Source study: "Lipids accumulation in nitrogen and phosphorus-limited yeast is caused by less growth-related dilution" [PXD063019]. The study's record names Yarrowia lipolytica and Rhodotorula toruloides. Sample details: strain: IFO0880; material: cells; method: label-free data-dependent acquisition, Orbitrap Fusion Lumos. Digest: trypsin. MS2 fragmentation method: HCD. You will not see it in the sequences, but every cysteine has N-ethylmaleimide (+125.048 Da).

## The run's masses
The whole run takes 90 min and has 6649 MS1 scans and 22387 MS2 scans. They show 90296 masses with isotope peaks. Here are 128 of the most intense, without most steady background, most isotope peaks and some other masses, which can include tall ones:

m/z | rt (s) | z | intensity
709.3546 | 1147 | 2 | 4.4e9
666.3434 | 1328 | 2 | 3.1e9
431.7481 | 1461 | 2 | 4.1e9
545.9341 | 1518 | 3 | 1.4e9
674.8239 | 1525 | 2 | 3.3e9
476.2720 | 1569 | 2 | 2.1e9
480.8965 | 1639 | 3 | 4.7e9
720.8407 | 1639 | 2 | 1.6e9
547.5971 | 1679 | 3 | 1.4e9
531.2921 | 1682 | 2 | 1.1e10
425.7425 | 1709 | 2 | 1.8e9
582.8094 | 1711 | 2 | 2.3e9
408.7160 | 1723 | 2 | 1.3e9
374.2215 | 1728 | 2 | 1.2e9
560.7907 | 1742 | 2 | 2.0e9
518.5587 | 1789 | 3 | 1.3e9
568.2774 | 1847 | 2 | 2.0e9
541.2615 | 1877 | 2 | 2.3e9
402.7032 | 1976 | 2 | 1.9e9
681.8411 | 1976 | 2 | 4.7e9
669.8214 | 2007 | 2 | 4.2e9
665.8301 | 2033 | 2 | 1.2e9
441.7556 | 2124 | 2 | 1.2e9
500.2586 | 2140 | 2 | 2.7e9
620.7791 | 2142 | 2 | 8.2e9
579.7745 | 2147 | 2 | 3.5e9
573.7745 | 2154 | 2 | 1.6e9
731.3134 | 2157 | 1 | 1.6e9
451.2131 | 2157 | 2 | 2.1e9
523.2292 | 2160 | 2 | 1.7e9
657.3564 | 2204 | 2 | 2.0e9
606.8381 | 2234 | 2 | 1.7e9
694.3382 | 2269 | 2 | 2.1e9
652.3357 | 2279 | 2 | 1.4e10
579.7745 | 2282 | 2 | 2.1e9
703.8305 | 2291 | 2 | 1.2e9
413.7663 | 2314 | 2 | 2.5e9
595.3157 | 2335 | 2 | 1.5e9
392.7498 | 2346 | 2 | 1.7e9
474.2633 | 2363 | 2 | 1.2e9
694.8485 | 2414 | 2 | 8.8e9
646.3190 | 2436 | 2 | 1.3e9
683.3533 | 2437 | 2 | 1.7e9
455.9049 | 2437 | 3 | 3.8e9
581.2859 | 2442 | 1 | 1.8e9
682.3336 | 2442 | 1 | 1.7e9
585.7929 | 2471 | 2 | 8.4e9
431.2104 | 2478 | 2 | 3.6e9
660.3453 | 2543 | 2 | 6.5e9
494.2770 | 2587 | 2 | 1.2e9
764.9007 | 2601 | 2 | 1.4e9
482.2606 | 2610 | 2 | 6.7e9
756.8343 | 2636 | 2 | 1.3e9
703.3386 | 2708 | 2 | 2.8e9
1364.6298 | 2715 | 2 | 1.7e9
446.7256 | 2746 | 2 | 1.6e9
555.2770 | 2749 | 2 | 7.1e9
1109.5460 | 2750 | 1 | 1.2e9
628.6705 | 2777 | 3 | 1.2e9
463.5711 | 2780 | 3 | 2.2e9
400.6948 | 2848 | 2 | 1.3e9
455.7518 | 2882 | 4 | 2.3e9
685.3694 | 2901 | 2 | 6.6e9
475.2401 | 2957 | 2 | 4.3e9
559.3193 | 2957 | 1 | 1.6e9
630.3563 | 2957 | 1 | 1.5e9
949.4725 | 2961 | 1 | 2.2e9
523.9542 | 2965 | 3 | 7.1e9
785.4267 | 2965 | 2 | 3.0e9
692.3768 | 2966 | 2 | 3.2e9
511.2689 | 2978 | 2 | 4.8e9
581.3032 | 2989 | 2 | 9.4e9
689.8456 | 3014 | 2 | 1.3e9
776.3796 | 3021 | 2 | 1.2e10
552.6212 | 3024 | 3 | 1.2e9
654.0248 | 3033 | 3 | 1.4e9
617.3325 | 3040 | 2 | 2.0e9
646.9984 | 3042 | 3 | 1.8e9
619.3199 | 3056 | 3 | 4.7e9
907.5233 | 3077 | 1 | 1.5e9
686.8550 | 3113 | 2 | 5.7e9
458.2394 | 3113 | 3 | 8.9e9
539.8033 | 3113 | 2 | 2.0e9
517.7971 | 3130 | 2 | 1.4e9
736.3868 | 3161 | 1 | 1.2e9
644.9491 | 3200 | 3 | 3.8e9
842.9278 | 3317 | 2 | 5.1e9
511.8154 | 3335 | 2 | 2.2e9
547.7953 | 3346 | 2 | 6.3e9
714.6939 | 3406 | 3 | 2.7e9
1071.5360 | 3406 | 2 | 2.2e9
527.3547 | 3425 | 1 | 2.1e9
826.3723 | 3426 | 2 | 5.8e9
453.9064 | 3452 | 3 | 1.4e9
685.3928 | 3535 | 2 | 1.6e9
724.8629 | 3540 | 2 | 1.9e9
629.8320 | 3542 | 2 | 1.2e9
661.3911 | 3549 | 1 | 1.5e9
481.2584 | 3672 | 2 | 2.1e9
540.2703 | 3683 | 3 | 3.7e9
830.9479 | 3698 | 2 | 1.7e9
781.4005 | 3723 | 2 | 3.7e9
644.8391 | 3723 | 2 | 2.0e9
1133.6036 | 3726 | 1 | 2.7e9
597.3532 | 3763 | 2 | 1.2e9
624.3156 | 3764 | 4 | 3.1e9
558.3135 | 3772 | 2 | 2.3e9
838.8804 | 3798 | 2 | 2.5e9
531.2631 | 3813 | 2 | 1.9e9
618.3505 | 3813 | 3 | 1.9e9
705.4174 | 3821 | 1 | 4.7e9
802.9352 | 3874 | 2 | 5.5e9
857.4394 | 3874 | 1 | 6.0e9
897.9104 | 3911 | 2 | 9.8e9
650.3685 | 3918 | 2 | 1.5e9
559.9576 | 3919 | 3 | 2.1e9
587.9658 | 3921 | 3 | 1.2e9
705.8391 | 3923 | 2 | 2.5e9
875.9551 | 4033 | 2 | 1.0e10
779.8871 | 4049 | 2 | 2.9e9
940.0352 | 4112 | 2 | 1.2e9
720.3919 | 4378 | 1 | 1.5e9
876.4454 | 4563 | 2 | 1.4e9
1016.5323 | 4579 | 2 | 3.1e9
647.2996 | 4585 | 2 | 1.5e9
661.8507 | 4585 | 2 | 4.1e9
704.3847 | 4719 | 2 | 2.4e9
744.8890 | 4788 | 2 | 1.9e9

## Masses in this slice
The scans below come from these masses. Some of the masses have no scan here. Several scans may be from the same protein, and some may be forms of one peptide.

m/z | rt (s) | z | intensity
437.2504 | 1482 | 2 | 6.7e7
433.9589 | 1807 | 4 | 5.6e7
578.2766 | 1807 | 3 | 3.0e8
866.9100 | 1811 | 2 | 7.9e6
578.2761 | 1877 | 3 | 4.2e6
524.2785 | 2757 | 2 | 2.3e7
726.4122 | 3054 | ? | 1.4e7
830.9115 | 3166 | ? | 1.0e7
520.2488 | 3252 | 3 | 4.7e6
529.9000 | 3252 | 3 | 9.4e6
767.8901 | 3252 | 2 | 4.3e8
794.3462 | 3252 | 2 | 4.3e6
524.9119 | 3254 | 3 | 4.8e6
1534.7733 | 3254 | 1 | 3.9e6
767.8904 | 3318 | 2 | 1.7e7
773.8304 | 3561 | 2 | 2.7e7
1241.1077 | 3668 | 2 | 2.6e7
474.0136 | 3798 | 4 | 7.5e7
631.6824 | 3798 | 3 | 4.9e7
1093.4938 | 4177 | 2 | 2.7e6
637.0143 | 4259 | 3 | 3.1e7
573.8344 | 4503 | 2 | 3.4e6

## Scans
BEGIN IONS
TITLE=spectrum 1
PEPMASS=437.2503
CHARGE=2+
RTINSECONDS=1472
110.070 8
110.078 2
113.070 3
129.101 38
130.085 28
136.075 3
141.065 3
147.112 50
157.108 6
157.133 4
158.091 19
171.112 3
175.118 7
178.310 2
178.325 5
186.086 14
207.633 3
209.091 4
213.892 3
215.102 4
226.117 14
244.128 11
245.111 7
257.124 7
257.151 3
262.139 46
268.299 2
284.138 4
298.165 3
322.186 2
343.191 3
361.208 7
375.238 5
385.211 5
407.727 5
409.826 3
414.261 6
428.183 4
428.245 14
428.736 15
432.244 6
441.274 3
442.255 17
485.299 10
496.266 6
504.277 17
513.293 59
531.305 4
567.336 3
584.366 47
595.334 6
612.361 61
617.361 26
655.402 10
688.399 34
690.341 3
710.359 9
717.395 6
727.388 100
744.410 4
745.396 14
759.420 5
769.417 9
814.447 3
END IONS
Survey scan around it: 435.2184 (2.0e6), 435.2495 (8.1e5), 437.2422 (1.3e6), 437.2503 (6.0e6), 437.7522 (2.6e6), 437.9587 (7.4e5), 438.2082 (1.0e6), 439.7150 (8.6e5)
Explained peaks: y1-H2O = 129.101; y1-NH3 = 130.085; y1 = 147.112; internal-VA = 171.112; internal-VD = 215.102; y2-H2O = 244.128; y2-NH3 = 245.111; b4++ = 257.151; y2 = 262.139; b5-NH3++ = 298.165; b2 = 343.191; y3 = 361.208; a3 = 414.261; parent-H2O++ = 428.245; parent-NH3++ = 428.736; y4 = 432.244; b3 = 442.255; a4 = 485.299; b4-NH3 = 496.266; b4 = 513.293; y5 = 531.305; a5 = 584.366; b5-NH3 = 595.334; b5 = 612.361; b6-NH3 = 710.359; y6 = 717.395; b6 = 727.388
Best match: RWVAVDK, confident
Protein: BY PROTMAP: gi|472586193|gb|EMS23721.1| elongation factor 3 [Rhodosporidium toruloides NP11] gi|647397721|emb|CDR40957.1| RHTO0S05e09714g1_1 [Rhodosporidium toruloides] (FGENESH: predicted gene_12.262, A0A0K3CSR9)

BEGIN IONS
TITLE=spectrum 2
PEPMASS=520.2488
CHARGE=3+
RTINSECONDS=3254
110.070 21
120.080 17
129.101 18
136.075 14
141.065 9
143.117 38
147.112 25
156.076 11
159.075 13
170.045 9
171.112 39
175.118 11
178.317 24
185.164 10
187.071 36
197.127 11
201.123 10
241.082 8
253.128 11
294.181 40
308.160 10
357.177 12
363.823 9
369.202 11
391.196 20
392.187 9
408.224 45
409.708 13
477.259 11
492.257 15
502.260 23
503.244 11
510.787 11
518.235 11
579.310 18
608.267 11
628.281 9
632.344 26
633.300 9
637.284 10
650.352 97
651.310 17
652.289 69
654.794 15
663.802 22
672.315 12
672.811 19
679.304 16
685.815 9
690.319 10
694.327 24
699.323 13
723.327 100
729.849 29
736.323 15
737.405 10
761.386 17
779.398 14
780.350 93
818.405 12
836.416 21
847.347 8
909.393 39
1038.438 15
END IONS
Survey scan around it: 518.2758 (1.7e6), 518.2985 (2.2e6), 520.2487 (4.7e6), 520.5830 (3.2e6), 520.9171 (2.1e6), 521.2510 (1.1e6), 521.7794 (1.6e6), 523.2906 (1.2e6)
Explained peaks: Imm-F = 120.080; y1-H2O = 129.101; a2 = 143.117; y1 = 147.112; internal-GE-CO = 159.075; b2 = 171.112; internal-GE = 187.071; internal-TV = 201.123; y2 = 294.181; internal-ELN = 357.177; y3-NH3 = 391.196; y3 = 408.224; y7-H2O++ = 409.708; y5-H2O = 632.344; y5 = 650.352; b7 = 652.289; y13-H2O++ = 685.815; b8 = 723.327; y6-H2O = 761.386; y6 = 779.398; b9 = 780.350; y7-H2O = 818.405; y7 = 836.416; b10 = 909.393; b11 = 1038.438
Best match: VAATVEGAGEELNFK plus an aluminium ion in place of three protons (+23.958 Da), site not determined, fairly confident
Protein: BY PROTMAP: gi|472586193|gb|EMS23721.1| elongation factor 3 [Rhodosporidium toruloides NP11] gi|647397721|emb|CDR40957.1| RHTO0S05e09714g1_1 [Rhodosporidium toruloides] (FGENESH: predicted gene_12.262, A0A0K3CSR9)

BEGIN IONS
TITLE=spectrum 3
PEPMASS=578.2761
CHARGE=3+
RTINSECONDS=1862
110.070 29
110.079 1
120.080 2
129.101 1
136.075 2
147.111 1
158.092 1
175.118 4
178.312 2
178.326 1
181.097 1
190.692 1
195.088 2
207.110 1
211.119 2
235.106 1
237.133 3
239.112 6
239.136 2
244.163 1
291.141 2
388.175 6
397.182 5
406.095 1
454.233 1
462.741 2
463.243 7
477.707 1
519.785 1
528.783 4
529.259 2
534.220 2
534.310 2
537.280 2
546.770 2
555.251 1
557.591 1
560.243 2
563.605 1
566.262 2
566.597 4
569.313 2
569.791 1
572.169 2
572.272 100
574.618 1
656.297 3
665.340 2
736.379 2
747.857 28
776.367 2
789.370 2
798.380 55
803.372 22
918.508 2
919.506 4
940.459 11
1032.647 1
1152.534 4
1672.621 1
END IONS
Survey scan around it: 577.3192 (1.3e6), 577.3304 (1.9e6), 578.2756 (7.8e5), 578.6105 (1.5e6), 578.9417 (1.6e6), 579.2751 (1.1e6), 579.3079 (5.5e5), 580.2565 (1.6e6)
Explained peaks: Imm-H = 110.070; Imm-F = 120.080; y1-NH3 = 158.092; y1 = 175.118; a2 = 211.119; internal-SF = 235.106; b2 = 239.112; b5++ = 291.141; b7-H2O++ = 388.175; b7++ = 397.182; y4 = 537.280; parent-H2O+++ = 572.272; y5 = 665.340; y6 = 736.379; y13++ = 747.857; y14-H2O++ = 789.370; y14++ = 798.380; y8 = 940.459; y10 = 1152.534
Best match: HTGERPDGFAQQSFR, confident
Protein: BY PROTMAP: gi|472586193|gb|EMS23721.1| elongation factor 3 [Rhodosporidium toruloides NP11] gi|647397721|emb|CDR40957.1| RHTO0S05e09714g1_1 [Rhodosporidium toruloides] (FGENESH: predicted gene_12.262, A0A0K3CSR9)

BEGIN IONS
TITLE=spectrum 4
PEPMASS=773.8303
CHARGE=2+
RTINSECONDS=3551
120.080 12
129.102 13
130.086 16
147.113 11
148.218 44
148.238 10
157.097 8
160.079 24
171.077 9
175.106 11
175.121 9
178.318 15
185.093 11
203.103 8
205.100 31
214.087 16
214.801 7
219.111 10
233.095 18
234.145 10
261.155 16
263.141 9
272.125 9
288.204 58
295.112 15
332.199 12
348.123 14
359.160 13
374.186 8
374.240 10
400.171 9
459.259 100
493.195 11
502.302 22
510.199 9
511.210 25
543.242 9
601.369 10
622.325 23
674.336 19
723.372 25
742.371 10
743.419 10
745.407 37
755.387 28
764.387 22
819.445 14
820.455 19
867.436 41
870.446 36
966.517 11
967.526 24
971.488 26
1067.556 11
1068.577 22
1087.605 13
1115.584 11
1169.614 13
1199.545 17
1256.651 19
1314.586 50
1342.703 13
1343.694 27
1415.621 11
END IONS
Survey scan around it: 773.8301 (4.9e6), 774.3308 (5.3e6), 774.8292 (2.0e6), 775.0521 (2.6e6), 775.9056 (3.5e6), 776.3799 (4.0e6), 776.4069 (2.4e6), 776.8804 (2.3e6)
Explained peaks: Imm-F = 120.080; y1-H2O = 129.102; y1-NH3 = 130.086; y1 = 147.113; a2 = 205.100; b2 = 233.095; y2 = 234.145; b3 = 348.123; y5 = 459.259; y6 = 622.325; y7 = 723.372; y8 = 870.446; y9 = 971.488; y10 = 1199.545; y11 = 1314.586; y12 = 1415.621
Best match: MTDCTFTYPGASK, confident
Protein: BY PROTMAP: gi|472586193|gb|EMS23721.1| elongation factor 3 [Rhodosporidium toruloides NP11] gi|647397721|emb|CDR40957.1| RHTO0S05e09714g1_1 [Rhodosporidium toruloides] (FGENESH: predicted gene_12.262, A0A0K3CSR9)

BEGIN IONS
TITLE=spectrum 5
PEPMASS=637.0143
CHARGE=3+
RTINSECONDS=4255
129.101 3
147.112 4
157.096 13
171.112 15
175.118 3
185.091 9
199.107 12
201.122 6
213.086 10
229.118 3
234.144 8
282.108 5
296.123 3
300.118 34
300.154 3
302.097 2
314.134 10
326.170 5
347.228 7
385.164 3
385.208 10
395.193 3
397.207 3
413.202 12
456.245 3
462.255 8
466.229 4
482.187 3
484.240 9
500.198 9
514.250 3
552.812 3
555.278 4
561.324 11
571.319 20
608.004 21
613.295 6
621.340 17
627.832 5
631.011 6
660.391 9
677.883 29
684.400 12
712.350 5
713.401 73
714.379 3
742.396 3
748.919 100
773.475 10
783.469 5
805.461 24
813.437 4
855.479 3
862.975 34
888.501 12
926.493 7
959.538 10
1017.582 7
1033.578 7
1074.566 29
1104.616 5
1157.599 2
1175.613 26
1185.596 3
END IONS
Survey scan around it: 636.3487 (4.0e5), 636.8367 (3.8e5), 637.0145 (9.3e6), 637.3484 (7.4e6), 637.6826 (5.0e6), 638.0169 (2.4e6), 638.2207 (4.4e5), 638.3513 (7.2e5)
Explained peaks: no ion series assigned
Best match: unidentified

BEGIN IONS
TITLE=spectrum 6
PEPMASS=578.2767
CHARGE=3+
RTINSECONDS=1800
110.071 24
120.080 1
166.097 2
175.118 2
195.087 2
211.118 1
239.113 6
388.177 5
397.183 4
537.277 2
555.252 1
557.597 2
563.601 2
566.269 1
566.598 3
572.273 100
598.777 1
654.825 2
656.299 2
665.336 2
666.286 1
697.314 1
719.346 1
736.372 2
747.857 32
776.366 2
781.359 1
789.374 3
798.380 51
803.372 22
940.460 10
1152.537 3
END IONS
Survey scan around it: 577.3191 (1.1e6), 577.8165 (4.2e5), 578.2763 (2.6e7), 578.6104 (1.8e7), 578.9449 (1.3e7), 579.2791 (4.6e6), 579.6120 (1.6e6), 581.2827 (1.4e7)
The same precursor as scan 3. Recurring here: that scan's y1, y4, y5, y6, y8, y10, y13++ and y14++.
Explained peaks: Imm-H = 110.071; Imm-F = 120.080; y1 = 175.118; a2 = 211.118; b2 = 239.113; b7-H2O++ = 388.177; b7++ = 397.183; y4 = 537.277; parent-H2O+++ = 572.273; b11++ = 598.777; y11++ = 654.825; y5 = 665.336; b13-H2O++ = 697.314; y12++ = 719.346; y6 = 736.372; y13++ = 747.857; y14-H2O++ = 789.374; y14++ = 798.380; y8 = 940.460; y10 = 1152.537
Best match: HTGERPDGFAQQSFR, confident
Protein: BY PROTMAP: gi|472586193|gb|EMS23721.1| elongation factor 3 [Rhodosporidium toruloides NP11] gi|647397721|emb|CDR40957.1| RHTO0S05e09714g1_1 [Rhodosporidium toruloides] (FGENESH: predicted gene_12.262, A0A0K3CSR9)

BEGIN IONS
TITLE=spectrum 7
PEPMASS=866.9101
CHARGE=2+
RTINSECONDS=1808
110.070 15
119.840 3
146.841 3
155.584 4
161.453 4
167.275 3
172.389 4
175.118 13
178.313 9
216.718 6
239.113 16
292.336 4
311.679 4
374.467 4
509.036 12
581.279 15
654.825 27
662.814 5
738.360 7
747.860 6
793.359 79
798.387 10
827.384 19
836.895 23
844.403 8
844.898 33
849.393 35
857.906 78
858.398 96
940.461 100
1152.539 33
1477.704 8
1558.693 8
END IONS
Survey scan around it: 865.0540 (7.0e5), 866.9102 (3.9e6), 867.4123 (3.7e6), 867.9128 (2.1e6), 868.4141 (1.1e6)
Same neutral mass as scan 3, in a different charge state. Shared peaks include scan 3's b2, y1, y8, y10, y13++ and y14++.
Explained peaks: Imm-H = 110.070; y1 = 175.118; b2 = 239.113; b5 = 581.279; y11++ = 654.825; b12++ = 662.814; y13++ = 747.860; b7 = 793.359; y14++ = 798.387; parent-H2O++ = 857.906; parent-NH3++ = 858.398; y8 = 940.461; y10 = 1152.539; y13-NH3 = 1477.704; b14 = 1558.693
Best match: HTGERPDGFAQQSFR, confident
Protein: BY PROTMAP: gi|472586193|gb|EMS23721.1| elongation factor 3 [Rhodosporidium toruloides NP11] gi|647397721|emb|CDR40957.1| RHTO0S05e09714g1_1 [Rhodosporidium toruloides] (FGENESH: predicted gene_12.262, A0A0K3CSR9)

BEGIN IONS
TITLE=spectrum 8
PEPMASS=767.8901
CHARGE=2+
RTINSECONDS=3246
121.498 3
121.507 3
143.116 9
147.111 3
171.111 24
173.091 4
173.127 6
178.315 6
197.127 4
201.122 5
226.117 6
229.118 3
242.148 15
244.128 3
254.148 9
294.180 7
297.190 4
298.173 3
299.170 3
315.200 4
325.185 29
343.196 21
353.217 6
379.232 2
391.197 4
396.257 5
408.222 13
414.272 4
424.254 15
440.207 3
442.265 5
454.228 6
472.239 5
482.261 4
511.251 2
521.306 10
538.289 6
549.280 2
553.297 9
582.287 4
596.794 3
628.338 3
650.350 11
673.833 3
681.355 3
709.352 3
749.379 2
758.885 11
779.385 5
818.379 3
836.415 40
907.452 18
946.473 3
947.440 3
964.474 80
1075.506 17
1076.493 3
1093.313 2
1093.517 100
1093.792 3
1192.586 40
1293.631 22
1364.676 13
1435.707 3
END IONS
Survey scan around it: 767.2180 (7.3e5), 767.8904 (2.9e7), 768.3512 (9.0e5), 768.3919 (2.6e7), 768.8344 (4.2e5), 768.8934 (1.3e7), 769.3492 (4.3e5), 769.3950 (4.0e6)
Relative to scan 2, the neutral mass is about 23.96 Da lighter. Shared peaks include scan 2's b2, y1, y2, y3, y5, y6 and y7. Moved by the same mass: that scan's b7 to 628.338.
Explained peaks: a2 = 143.116; y1 = 147.111; b2 = 171.111; internal-AT = 173.091; internal-TV-CO = 173.127; internal-TV = 201.122; internal-AAT-H2O = 226.117; internal-VE = 229.118; b3 = 242.148; internal-AAT = 244.128; y2 = 294.180; a4 = 315.200; b4-H2O = 325.185; b4 = 343.196; y3-NH3 = 391.197; y3 = 408.222; a5 = 414.272; b5-H2O = 424.254; b5 = 442.265; y8++ = 454.228; y4 = 521.306; b6-H2O = 553.297; y11++ = 596.794; b7 = 628.338; y5 = 650.350; y13-H2O++ = 673.833; b8-H2O = 681.355; y14-H2O++ = 709.352; parent-H2O++ = 758.885; y6 = 779.385; y7 = 836.415; y8 = 907.452; y9-H2O = 946.473; y9-NH3 = 947.440; y9 = 964.474; y10-H2O = 1075.506; y10-NH3 = 1076.493; y10 = 1093.517; y11 = 1192.586; y12 = 1293.631; y13 = 1364.676; y14 = 1435.707
Best match: VAATVEGAGEELNFK, confident
Protein: BY PROTMAP: gi|472586193|gb|EMS23721.1| elongation factor 3 [Rhodosporidium toruloides NP11] gi|647397721|emb|CDR40957.1| RHTO0S05e09714g1_1 [Rhodosporidium toruloides] (FGENESH: predicted gene_12.262, A0A0K3CSR9)

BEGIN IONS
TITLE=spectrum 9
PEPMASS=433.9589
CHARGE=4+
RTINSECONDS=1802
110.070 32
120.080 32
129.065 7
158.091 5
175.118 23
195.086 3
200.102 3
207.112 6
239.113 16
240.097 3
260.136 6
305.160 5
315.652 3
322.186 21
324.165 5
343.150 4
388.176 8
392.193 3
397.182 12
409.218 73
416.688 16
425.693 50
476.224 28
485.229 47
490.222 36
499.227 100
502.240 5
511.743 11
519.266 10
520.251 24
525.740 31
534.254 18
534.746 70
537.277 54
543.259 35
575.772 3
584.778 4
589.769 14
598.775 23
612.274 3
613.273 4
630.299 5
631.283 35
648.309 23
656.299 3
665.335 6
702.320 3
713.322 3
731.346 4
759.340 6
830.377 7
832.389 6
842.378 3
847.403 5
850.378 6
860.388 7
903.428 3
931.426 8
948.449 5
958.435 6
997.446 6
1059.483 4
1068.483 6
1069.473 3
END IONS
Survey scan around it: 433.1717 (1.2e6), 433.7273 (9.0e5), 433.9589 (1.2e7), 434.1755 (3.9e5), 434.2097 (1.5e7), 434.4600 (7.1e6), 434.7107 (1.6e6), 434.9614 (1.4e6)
Same neutral mass as scan 3, in a different charge state. Shared peaks include scan 3's b2, b7++, y1, y4 and y5.
Explained peaks: Imm-H = 110.070; Imm-F = 120.080; y1-NH3 = 158.091; y1 = 175.118; internal-AQ = 200.102; b2 = 239.113; y4-H2O++ = 260.136; y2-NH3 = 305.160; y2 = 322.186; y5-H2O++ = 324.165; b7-H2O++ = 388.176; y3-NH3 = 392.193; b7++ = 397.182; y3 = 409.218; b8-H2O++ = 416.688; b8++ = 425.693; b9-H2O++ = 490.222; b9++ = 499.227; y4-H2O = 519.266; y4-NH3 = 520.251; b10-H2O++ = 525.740; b10++ = 534.746; y4 = 537.277; b11-H2O++ = 589.769; b11++ = 598.775; y5-NH3 = 648.309; y5 = 665.335; b8 = 850.378; b9 = 997.446; b10 = 1068.483
Best match: HTGERPDGFAQQSFR, confident
Protein: BY PROTMAP: gi|472586193|gb|EMS23721.1| elongation factor 3 [Rhodosporidium toruloides NP11] gi|647397721|emb|CDR40957.1| RHTO0S05e09714g1_1 [Rhodosporidium toruloides] (FGENESH: predicted gene_12.262, A0A0K3CSR9)

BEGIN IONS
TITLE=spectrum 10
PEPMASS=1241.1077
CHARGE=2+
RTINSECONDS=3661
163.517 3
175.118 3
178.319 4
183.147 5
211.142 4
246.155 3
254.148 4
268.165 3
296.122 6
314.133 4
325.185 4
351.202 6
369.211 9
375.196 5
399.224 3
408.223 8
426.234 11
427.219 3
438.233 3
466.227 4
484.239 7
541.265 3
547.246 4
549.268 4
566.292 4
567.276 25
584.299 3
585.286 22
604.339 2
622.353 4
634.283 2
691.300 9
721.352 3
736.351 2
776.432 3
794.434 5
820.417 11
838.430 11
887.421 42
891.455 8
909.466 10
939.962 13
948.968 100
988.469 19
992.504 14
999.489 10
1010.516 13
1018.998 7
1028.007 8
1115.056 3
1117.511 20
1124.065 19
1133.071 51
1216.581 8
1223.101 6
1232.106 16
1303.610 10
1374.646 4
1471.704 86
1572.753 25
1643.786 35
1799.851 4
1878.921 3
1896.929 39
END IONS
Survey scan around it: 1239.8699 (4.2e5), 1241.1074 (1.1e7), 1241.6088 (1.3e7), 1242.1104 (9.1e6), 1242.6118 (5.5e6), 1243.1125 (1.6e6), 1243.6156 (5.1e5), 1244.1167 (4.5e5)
Explained peaks: y1 = 175.118; internal-PI-CO = 183.147; internal-PI = 211.142; y2 = 246.155; internal-PGV = 254.148; internal-PIG = 268.165; b3-H2O = 296.122; b3 = 314.133; internal-PGVA = 325.185; internal-TPIG = 369.211; y3 = 375.196; a4 = 399.224; internal-PGVAT = 426.234; b4 = 427.219; b5-H2O = 466.227; b5 = 484.239; y5 = 547.246; b6-H2O = 567.276; b6 = 585.286; y6 = 634.283; y7 = 691.300; b8-H2O = 721.352; y15++ = 736.351; b9-H2O = 820.417; b9 = 838.430; y9 = 887.421; b10-H2O = 891.455; b10 = 909.466; y20-H2O++ = 939.962; y20++ = 948.968; y10 = 988.469; b11-H2O = 992.504; y21++ = 999.489; b11 = 1010.516; y22-H2O++ = 1018.998; y22++ = 1028.007; y11 = 1117.511; y24-H2O++ = 1124.065; y24++ = 1133.071; y12 = 1216.581; parent-H2O++ = 1232.106; y13 = 1303.610; y14 = 1374.646; y15 = 1471.704; y16 = 1572.753; y17 = 1643.786; y20-H2O = 1878.921; y20 = 1896.929
Best match: DTPIGTPGVATPASVETPVGSGDEAR, confident
Protein: BY PROTMAP: gi|472586193|gb|EMS23721.1| elongation factor 3 [Rhodosporidium toruloides NP11] gi|647397721|emb|CDR40957.1| RHTO0S05e09714g1_1 [Rhodosporidium toruloides] (FGENESH: predicted gene_12.262, A0A0K3CSR9)

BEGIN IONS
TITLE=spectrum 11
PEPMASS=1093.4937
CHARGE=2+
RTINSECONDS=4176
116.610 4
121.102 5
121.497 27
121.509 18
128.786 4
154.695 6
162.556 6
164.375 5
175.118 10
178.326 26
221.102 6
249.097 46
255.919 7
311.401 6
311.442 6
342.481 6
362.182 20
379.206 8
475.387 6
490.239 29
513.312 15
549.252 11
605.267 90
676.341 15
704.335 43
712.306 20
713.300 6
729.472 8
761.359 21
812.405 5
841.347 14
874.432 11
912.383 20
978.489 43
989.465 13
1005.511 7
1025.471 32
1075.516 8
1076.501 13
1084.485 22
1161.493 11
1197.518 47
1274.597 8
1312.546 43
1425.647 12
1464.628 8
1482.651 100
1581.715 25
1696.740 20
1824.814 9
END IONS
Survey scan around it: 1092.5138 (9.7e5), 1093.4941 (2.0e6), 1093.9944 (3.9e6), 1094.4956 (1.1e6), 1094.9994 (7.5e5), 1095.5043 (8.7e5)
Explained peaks: y1 = 175.118; a2 = 221.102; b2 = 249.097; b3 = 362.182; internal-HLQ = 379.206; b4 = 490.239; b5 = 605.267; a6 = 676.341; b6 = 704.335; y5 = 712.306; b7 = 761.359; y6 = 841.347; b8 = 874.432; y7 = 912.383; b9 = 989.465; y8 = 1025.471; parent-H2O++ = 1084.485; y10 = 1197.518; b12 = 1274.597; y11 = 1312.546; y13-H2O = 1464.628; y13 = 1482.651; y14 = 1581.715; y15 = 1696.740; y16 = 1824.814
Best match: (pyro)-QHLQDVGLDGDIAEYNEMR, confident
Protein: BY PROTMAP: gi|472586193|gb|EMS23721.1| elongation factor 3 [Rhodosporidium toruloides NP11] gi|647397721|emb|CDR40957.1| RHTO0S05e09714g1_1 [Rhodosporidium toruloides] (FGENESH: predicted gene_12.262, A0A0K3CSR9)

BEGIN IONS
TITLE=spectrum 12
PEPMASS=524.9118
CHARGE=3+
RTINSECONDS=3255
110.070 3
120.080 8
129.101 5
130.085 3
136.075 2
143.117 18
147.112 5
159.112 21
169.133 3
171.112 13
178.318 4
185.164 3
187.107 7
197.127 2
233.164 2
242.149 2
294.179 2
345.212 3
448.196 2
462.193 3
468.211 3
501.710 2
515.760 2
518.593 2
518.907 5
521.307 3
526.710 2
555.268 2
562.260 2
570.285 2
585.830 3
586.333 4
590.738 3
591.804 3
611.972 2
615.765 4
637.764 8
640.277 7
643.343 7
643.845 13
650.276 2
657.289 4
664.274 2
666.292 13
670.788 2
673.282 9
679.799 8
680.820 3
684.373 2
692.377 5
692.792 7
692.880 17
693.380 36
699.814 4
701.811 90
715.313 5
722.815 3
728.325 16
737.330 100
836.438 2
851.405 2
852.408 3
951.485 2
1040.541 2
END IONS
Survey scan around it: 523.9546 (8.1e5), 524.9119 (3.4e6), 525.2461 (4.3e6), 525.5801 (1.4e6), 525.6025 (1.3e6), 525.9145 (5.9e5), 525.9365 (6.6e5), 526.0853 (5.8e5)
Against scan 8, this peptide measures about 37.95 Da heavier. Shared peaks include that scan's b2, b3, y1, y2 and y4. Shifted by that mass, divided by the ion's charge: that scan's y11++ to 615.765.
Explained peaks: Imm-F = 120.080; y1-H2O = 129.101; y1-NH3 = 130.085; a2 = 143.117; y1 = 147.112; b2 = 171.112; b3 = 242.149; y2 = 294.179; y13+++ = 468.211; y9++ = 501.710; parent-H2O+++ = 518.907; y4 = 521.307; y11++ = 615.765; y12-H2O++ = 657.289; y12++ = 666.292; y13++ = 701.811; y14-H2O++ = 728.325; y14++ = 737.330
Best match: VAATVEGAGEELNFK and a calcium ion in place of two protons (+37.947 Da), position not fixed by the fragments, fairly confident
Protein: BY PROTMAP: gi|472586193|gb|EMS23721.1| elongation factor 3 [Rhodosporidium toruloides NP11] gi|647397721|emb|CDR40957.1| RHTO0S05e09714g1_1 [Rhodosporidium toruloides] (FGENESH: predicted gene_12.262, A0A0K3CSR9)

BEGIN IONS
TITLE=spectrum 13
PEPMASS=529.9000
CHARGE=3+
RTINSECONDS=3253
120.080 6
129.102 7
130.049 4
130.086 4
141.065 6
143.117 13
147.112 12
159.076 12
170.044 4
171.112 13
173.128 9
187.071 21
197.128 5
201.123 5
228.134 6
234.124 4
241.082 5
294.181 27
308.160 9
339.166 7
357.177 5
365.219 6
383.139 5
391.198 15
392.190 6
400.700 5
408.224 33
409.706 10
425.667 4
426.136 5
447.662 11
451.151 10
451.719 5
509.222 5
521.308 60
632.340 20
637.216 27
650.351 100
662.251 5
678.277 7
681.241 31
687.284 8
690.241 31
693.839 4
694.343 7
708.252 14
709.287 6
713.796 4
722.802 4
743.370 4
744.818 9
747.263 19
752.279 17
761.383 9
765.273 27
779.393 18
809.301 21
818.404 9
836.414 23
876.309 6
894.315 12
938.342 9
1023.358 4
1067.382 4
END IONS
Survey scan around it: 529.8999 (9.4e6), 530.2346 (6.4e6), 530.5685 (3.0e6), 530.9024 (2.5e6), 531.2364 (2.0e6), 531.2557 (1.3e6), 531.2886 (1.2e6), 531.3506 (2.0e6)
Compared with scan 8, the neutral mass is about 52.91 Da heavier. The peaks in common include scan 8's b2, y1, y2, y3, y4, y5, y6 and y7. Moved by the same mass: scan 8's b7 to 681.241.
Explained peaks: Imm-F = 120.080; y1-H2O = 129.102; y1-NH3 = 130.086; a2 = 143.117; y1 = 147.112; internal-GE-CO = 159.076; b2 = 171.112; internal-TV-CO = 173.128; internal-GE = 187.071; internal-TV = 201.123; internal-LN = 228.134; y2 = 294.181; internal-ELN-H2O = 339.166; internal-ELN = 357.177; y3-NH3 = 391.198; y3 = 408.224; y7-H2O++ = 409.706; y4 = 521.308; y5-H2O = 632.340; y5 = 650.351; b7 = 681.241; y13++ = 709.287; y14++ = 744.818; b8 = 752.279; y6-H2O = 761.383; y6 = 779.393; b9 = 809.301; y7-H2O = 818.404; y7 = 836.414; b10 = 938.342; b11 = 1067.382
Best match: VAATVEGAGEELNFK plus an iron(III) ion in place of three protons (+52.911 Da), site not determined, fairly confident
Protein: BY PROTMAP: gi|472586193|gb|EMS23721.1| elongation factor 3 [Rhodosporidium toruloides NP11] gi|647397721|emb|CDR40957.1| RHTO0S05e09714g1_1 [Rhodosporidium toruloides] (FGENESH: predicted gene_12.262, A0A0K3CSR9)

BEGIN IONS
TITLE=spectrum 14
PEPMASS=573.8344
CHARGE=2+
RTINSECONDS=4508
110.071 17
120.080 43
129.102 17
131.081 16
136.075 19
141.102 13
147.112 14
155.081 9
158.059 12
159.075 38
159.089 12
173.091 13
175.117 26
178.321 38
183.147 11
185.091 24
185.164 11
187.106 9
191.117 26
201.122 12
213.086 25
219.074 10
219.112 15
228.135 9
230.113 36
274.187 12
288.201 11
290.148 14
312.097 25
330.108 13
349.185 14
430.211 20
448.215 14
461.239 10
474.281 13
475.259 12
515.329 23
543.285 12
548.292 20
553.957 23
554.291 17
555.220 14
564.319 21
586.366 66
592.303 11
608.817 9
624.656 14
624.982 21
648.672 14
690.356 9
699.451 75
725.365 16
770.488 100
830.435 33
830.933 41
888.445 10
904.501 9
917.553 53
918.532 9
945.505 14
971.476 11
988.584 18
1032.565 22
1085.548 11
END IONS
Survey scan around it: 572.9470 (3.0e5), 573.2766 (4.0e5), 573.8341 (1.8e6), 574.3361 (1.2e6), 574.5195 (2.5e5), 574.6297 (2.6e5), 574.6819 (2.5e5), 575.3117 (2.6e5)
Explained peaks: Imm-F = 120.080; a2 = 131.081; b2 = 159.075; y1 = 175.117; internal-AF-CO = 191.117; internal-AF = 219.112; b3 = 230.113; y2 = 274.187; internal-AAF = 290.148; b5-H2O = 430.211; b5 = 448.215; y4 = 515.329; b6-H2O = 543.285; y5 = 586.366; y6 = 699.451; y7 = 770.488; y8 = 917.553; y9 = 988.584
Best match: SAAFALAQLVR, confident
Protein: BY PROTMAP: gi|472586193|gb|EMS23721.1| elongation factor 3 [Rhodosporidium toruloides NP11] gi|647397721|emb|CDR40957.1| RHTO0S05e09714g1_1 [Rhodosporidium toruloides] (FGENESH: predicted gene_12.262, A0A0K3CSR9)

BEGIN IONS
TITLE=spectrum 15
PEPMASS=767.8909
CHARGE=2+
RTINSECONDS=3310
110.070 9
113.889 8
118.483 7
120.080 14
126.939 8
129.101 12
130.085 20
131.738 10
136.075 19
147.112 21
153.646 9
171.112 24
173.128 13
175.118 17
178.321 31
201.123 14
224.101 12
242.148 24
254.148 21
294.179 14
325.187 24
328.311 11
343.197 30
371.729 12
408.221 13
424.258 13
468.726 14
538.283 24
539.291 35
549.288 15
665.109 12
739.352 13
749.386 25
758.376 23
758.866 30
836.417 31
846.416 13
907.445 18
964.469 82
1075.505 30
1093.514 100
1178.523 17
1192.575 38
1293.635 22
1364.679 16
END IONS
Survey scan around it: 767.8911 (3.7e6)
The same precursor as scan 8. The peaks in common include scan 8's y3, y7, y8, y9, y10, y11, y12 and y13.
Explained peaks: Imm-F = 120.080; y1-H2O = 129.101; y1-NH3 = 130.085; y1 = 147.112; b2 = 171.112; internal-TV-CO = 173.128; internal-TV = 201.123; b3 = 242.148; y2 = 294.179; b4-H2O = 325.187; b4 = 343.197; y3 = 408.221; b5-H2O = 424.258; y7 = 836.417; y8 = 907.445; y9 = 964.469; y10-H2O = 1075.505; y10 = 1093.514; y11 = 1192.575; y12 = 1293.635; y13 = 1364.679
Best match: VAATVEGAGEELNFK, confident
Protein: BY PROTMAP: gi|472586193|gb|EMS23721.1| elongation factor 3 [Rhodosporidium toruloides NP11] gi|647397721|emb|CDR40957.1| RHTO0S05e09714g1_1 [Rhodosporidium toruloides] (FGENESH: predicted gene_12.262, A0A0K3CSR9)

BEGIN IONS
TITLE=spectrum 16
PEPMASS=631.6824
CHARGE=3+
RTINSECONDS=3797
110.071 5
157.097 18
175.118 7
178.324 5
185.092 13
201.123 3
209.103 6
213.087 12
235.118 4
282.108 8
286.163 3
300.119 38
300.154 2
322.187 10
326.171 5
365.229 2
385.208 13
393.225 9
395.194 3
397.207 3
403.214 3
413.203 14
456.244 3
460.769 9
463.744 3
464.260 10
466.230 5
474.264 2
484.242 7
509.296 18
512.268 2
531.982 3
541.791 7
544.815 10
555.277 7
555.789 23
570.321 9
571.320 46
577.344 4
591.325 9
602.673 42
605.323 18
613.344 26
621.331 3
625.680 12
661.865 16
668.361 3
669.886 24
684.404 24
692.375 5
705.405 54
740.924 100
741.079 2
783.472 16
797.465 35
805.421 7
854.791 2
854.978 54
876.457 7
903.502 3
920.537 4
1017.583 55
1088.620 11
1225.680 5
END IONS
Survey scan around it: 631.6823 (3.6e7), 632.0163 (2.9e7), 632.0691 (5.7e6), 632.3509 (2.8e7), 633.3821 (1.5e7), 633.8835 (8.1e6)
Explained peaks: Imm-H = 110.071; a2 = 157.097; y1 = 175.118; b2 = 185.092; internal-HA = 209.103; internal-PD = 213.087; internal-PH = 235.118; b3-H2O = 282.108; y5++ = 286.163; b3 = 300.119; internal-DLA = 300.154; internal-ALH = 322.187; internal-PDL = 326.171; a4 = 385.208; internal-AALH = 393.225; b4-H2O = 395.194; internal-PDLA = 397.207; b8++ = 403.214; b4 = 413.203; a5 = 456.244; y8++ = 460.769; b5-H2O = 466.230; y4 = 474.264; b5 = 484.242; y9++ = 509.296; y15+++ = 531.982; y10++ = 544.815; b6 = 555.277; b11++ = 555.789; y16+++ = 570.321; y5 = 571.320; y17+++ = 602.673; b12++ = 605.323; y11++ = 613.344; parent-H2O+++ = 625.680; b13++ = 661.865; b7 = 668.361; y12++ = 669.886; y6 = 684.404; y13++ = 705.405; y14++ = 740.924; y7 = 783.472; y15++ = 797.465; b8 = 805.421; y16++ = 854.978; b9 = 876.457; y17++ = 903.502; y8 = 920.537; y9 = 1017.583; y10 = 1088.620; y11 = 1225.680
Best match: SPDLAALHAPHVLPGIER, confident
Protein: BY PROTMAP: gi|472586193|gb|EMS23721.1| elongation factor 3 [Rhodosporidium toruloides NP11] gi|647397721|emb|CDR40957.1| RHTO0S05e09714g1_1 [Rhodosporidium toruloides] (FGENESH: predicted gene_12.262, A0A0K3CSR9)

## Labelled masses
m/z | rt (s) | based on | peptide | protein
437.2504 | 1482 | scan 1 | RWVAVDK | BY PROTMAP: gi|472586193|gb|EMS23721.1| elongation factor 3 [Rhodosporidium toruloides NP11] gi|647397721|emb|CDR40957.1| RHTO0S05e09714g1_1 [Rhodosporidium toruloides] (A0A0K3CSR9)
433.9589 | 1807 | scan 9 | HTGERPDGFAQQSFR | BY PROTMAP: gi|472586193|gb|EMS23721.1| elongation factor 3 [Rhodosporidium toruloides NP11] gi|647397721|emb|CDR40957.1| RHTO0S05e09714g1_1 [Rhodosporidium toruloides] (A0A0K3CSR9)
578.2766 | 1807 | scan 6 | HTGERPDGFAQQSFR | BY PROTMAP: gi|472586193|gb|EMS23721.1| elongation factor 3 [Rhodosporidium toruloides NP11] gi|647397721|emb|CDR40957.1| RHTO0S05e09714g1_1 [Rhodosporidium toruloides] (A0A0K3CSR9)
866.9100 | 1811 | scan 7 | HTGERPDGFAQQSFR | BY PROTMAP: gi|472586193|gb|EMS23721.1| elongation factor 3 [Rhodosporidium toruloides NP11] gi|647397721|emb|CDR40957.1| RHTO0S05e09714g1_1 [Rhodosporidium toruloides] (A0A0K3CSR9)
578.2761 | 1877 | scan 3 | HTGERPDGFAQQSFR | BY PROTMAP: gi|472586193|gb|EMS23721.1| elongation factor 3 [Rhodosporidium toruloides NP11] gi|647397721|emb|CDR40957.1| RHTO0S05e09714g1_1 [Rhodosporidium toruloides] (A0A0K3CSR9)
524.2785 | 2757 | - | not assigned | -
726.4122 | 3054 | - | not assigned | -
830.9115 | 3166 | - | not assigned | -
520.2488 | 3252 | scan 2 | VAATVEGAGEELNFK plus an aluminium ion in place of three protons (+23.958 Da), site not determined | BY PROTMAP: gi|472586193|gb|EMS23721.1| elongation factor 3 [Rhodosporidium toruloides NP11] gi|647397721|emb|CDR40957.1| RHTO0S05e09714g1_1 [Rhodosporidium toruloides] (A0A0K3CSR9)
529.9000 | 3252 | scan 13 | VAATVEGAGEELNFK with an iron(III) ion in place of three protons (+52.911 Da); the site is not settled | BY PROTMAP: gi|472586193|gb|EMS23721.1| elongation factor 3 [Rhodosporidium toruloides NP11] gi|647397721|emb|CDR40957.1| RHTO0S05e09714g1_1 [Rhodosporidium toruloides] (A0A0K3CSR9)
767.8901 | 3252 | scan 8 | VAATVEGAGEELNFK | BY PROTMAP: gi|472586193|gb|EMS23721.1| elongation factor 3 [Rhodosporidium toruloides NP11] gi|647397721|emb|CDR40957.1| RHTO0S05e09714g1_1 [Rhodosporidium toruloides] (A0A0K3CSR9)
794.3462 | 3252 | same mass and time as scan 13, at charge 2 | VAATVEGAGEELNFK and an iron(III) ion in place of three protons (+52.911 Da), position not fixed by the fragments | BY PROTMAP: gi|472586193|gb|EMS23721.1| elongation factor 3 [Rhodosporidium toruloides NP11] gi|647397721|emb|CDR40957.1| RHTO0S05e09714g1_1 [Rhodosporidium toruloides] (A0A0K3CSR9)
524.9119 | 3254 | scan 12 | VAATVEGAGEELNFK with a calcium ion in place of two protons (+37.947 Da); the site is not settled | BY PROTMAP: gi|472586193|gb|EMS23721.1| elongation factor 3 [Rhodosporidium toruloides NP11] gi|647397721|emb|CDR40957.1| RHTO0S05e09714g1_1 [Rhodosporidium toruloides] (A0A0K3CSR9)
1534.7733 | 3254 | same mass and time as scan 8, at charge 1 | VAATVEGAGEELNFK | BY PROTMAP: gi|472586193|gb|EMS23721.1| elongation factor 3 [Rhodosporidium toruloides NP11] gi|647397721|emb|CDR40957.1| RHTO0S05e09714g1_1 [Rhodosporidium toruloides] (A0A0K3CSR9)
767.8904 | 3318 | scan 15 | VAATVEGAGEELNFK | BY PROTMAP: gi|472586193|gb|EMS23721.1| elongation factor 3 [Rhodosporidium toruloides NP11] gi|647397721|emb|CDR40957.1| RHTO0S05e09714g1_1 [Rhodosporidium toruloides] (A0A0K3CSR9)
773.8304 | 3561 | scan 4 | MTDCTFTYPGASK | BY PROTMAP: gi|472586193|gb|EMS23721.1| elongation factor 3 [Rhodosporidium toruloides NP11] gi|647397721|emb|CDR40957.1| RHTO0S05e09714g1_1 [Rhodosporidium toruloides] (A0A0K3CSR9)
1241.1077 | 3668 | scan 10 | DTPIGTPGVATPASVETPVGSGDEAR | BY PROTMAP: gi|472586193|gb|EMS23721.1| elongation factor 3 [Rhodosporidium toruloides NP11] gi|647397721|emb|CDR40957.1| RHTO0S05e09714g1_1 [Rhodosporidium toruloides] (A0A0K3CSR9)
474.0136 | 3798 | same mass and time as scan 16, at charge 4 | SPDLAALHAPHVLPGIER | BY PROTMAP: gi|472586193|gb|EMS23721.1| elongation factor 3 [Rhodosporidium toruloides NP11] gi|647397721|emb|CDR40957.1| RHTO0S05e09714g1_1 [Rhodosporidium toruloides] (A0A0K3CSR9)
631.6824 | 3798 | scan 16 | SPDLAALHAPHVLPGIER | BY PROTMAP: gi|472586193|gb|EMS23721.1| elongation factor 3 [Rhodosporidium toruloides NP11] gi|647397721|emb|CDR40957.1| RHTO0S05e09714g1_1 [Rhodosporidium toruloides] (A0A0K3CSR9)
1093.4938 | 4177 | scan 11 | (pyro)-QHLQDVGLDGDIAEYNEMR | BY PROTMAP: gi|472586193|gb|EMS23721.1| elongation factor 3 [Rhodosporidium toruloides NP11] gi|647397721|emb|CDR40957.1| RHTO0S05e09714g1_1 [Rhodosporidium toruloides] (A0A0K3CSR9)
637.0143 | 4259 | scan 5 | not assigned | -
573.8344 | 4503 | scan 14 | SAAFALAQLVR | BY PROTMAP: gi|472586193|gb|EMS23721.1| elongation factor 3 [Rhodosporidium toruloides NP11] gi|647397721|emb|CDR40957.1| RHTO0S05e09714g1_1 [Rhodosporidium toruloides] (A0A0K3CSR9)

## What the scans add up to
- Scans 1, 2, 3, 4, 6, 7, 8, 9, 10, 11, 12, 13, 14, 15 and 16: 8 peptides of BY PROTMAP: gi|472586193|gb|EMS23721.1| elongation factor 3 [Rhodosporidium toruloides NP11] gi|647397721|emb|CDR40957.1| RHTO0S05e09714g1_1 [Rhodosporidium toruloides] (FGENESH: predicted gene_12.262, A0A0K3CSR9). These scans cover residues 287-304, 361-386, 423-429, 687-699, 885-903 and 1001-1041 of its 1117 residues.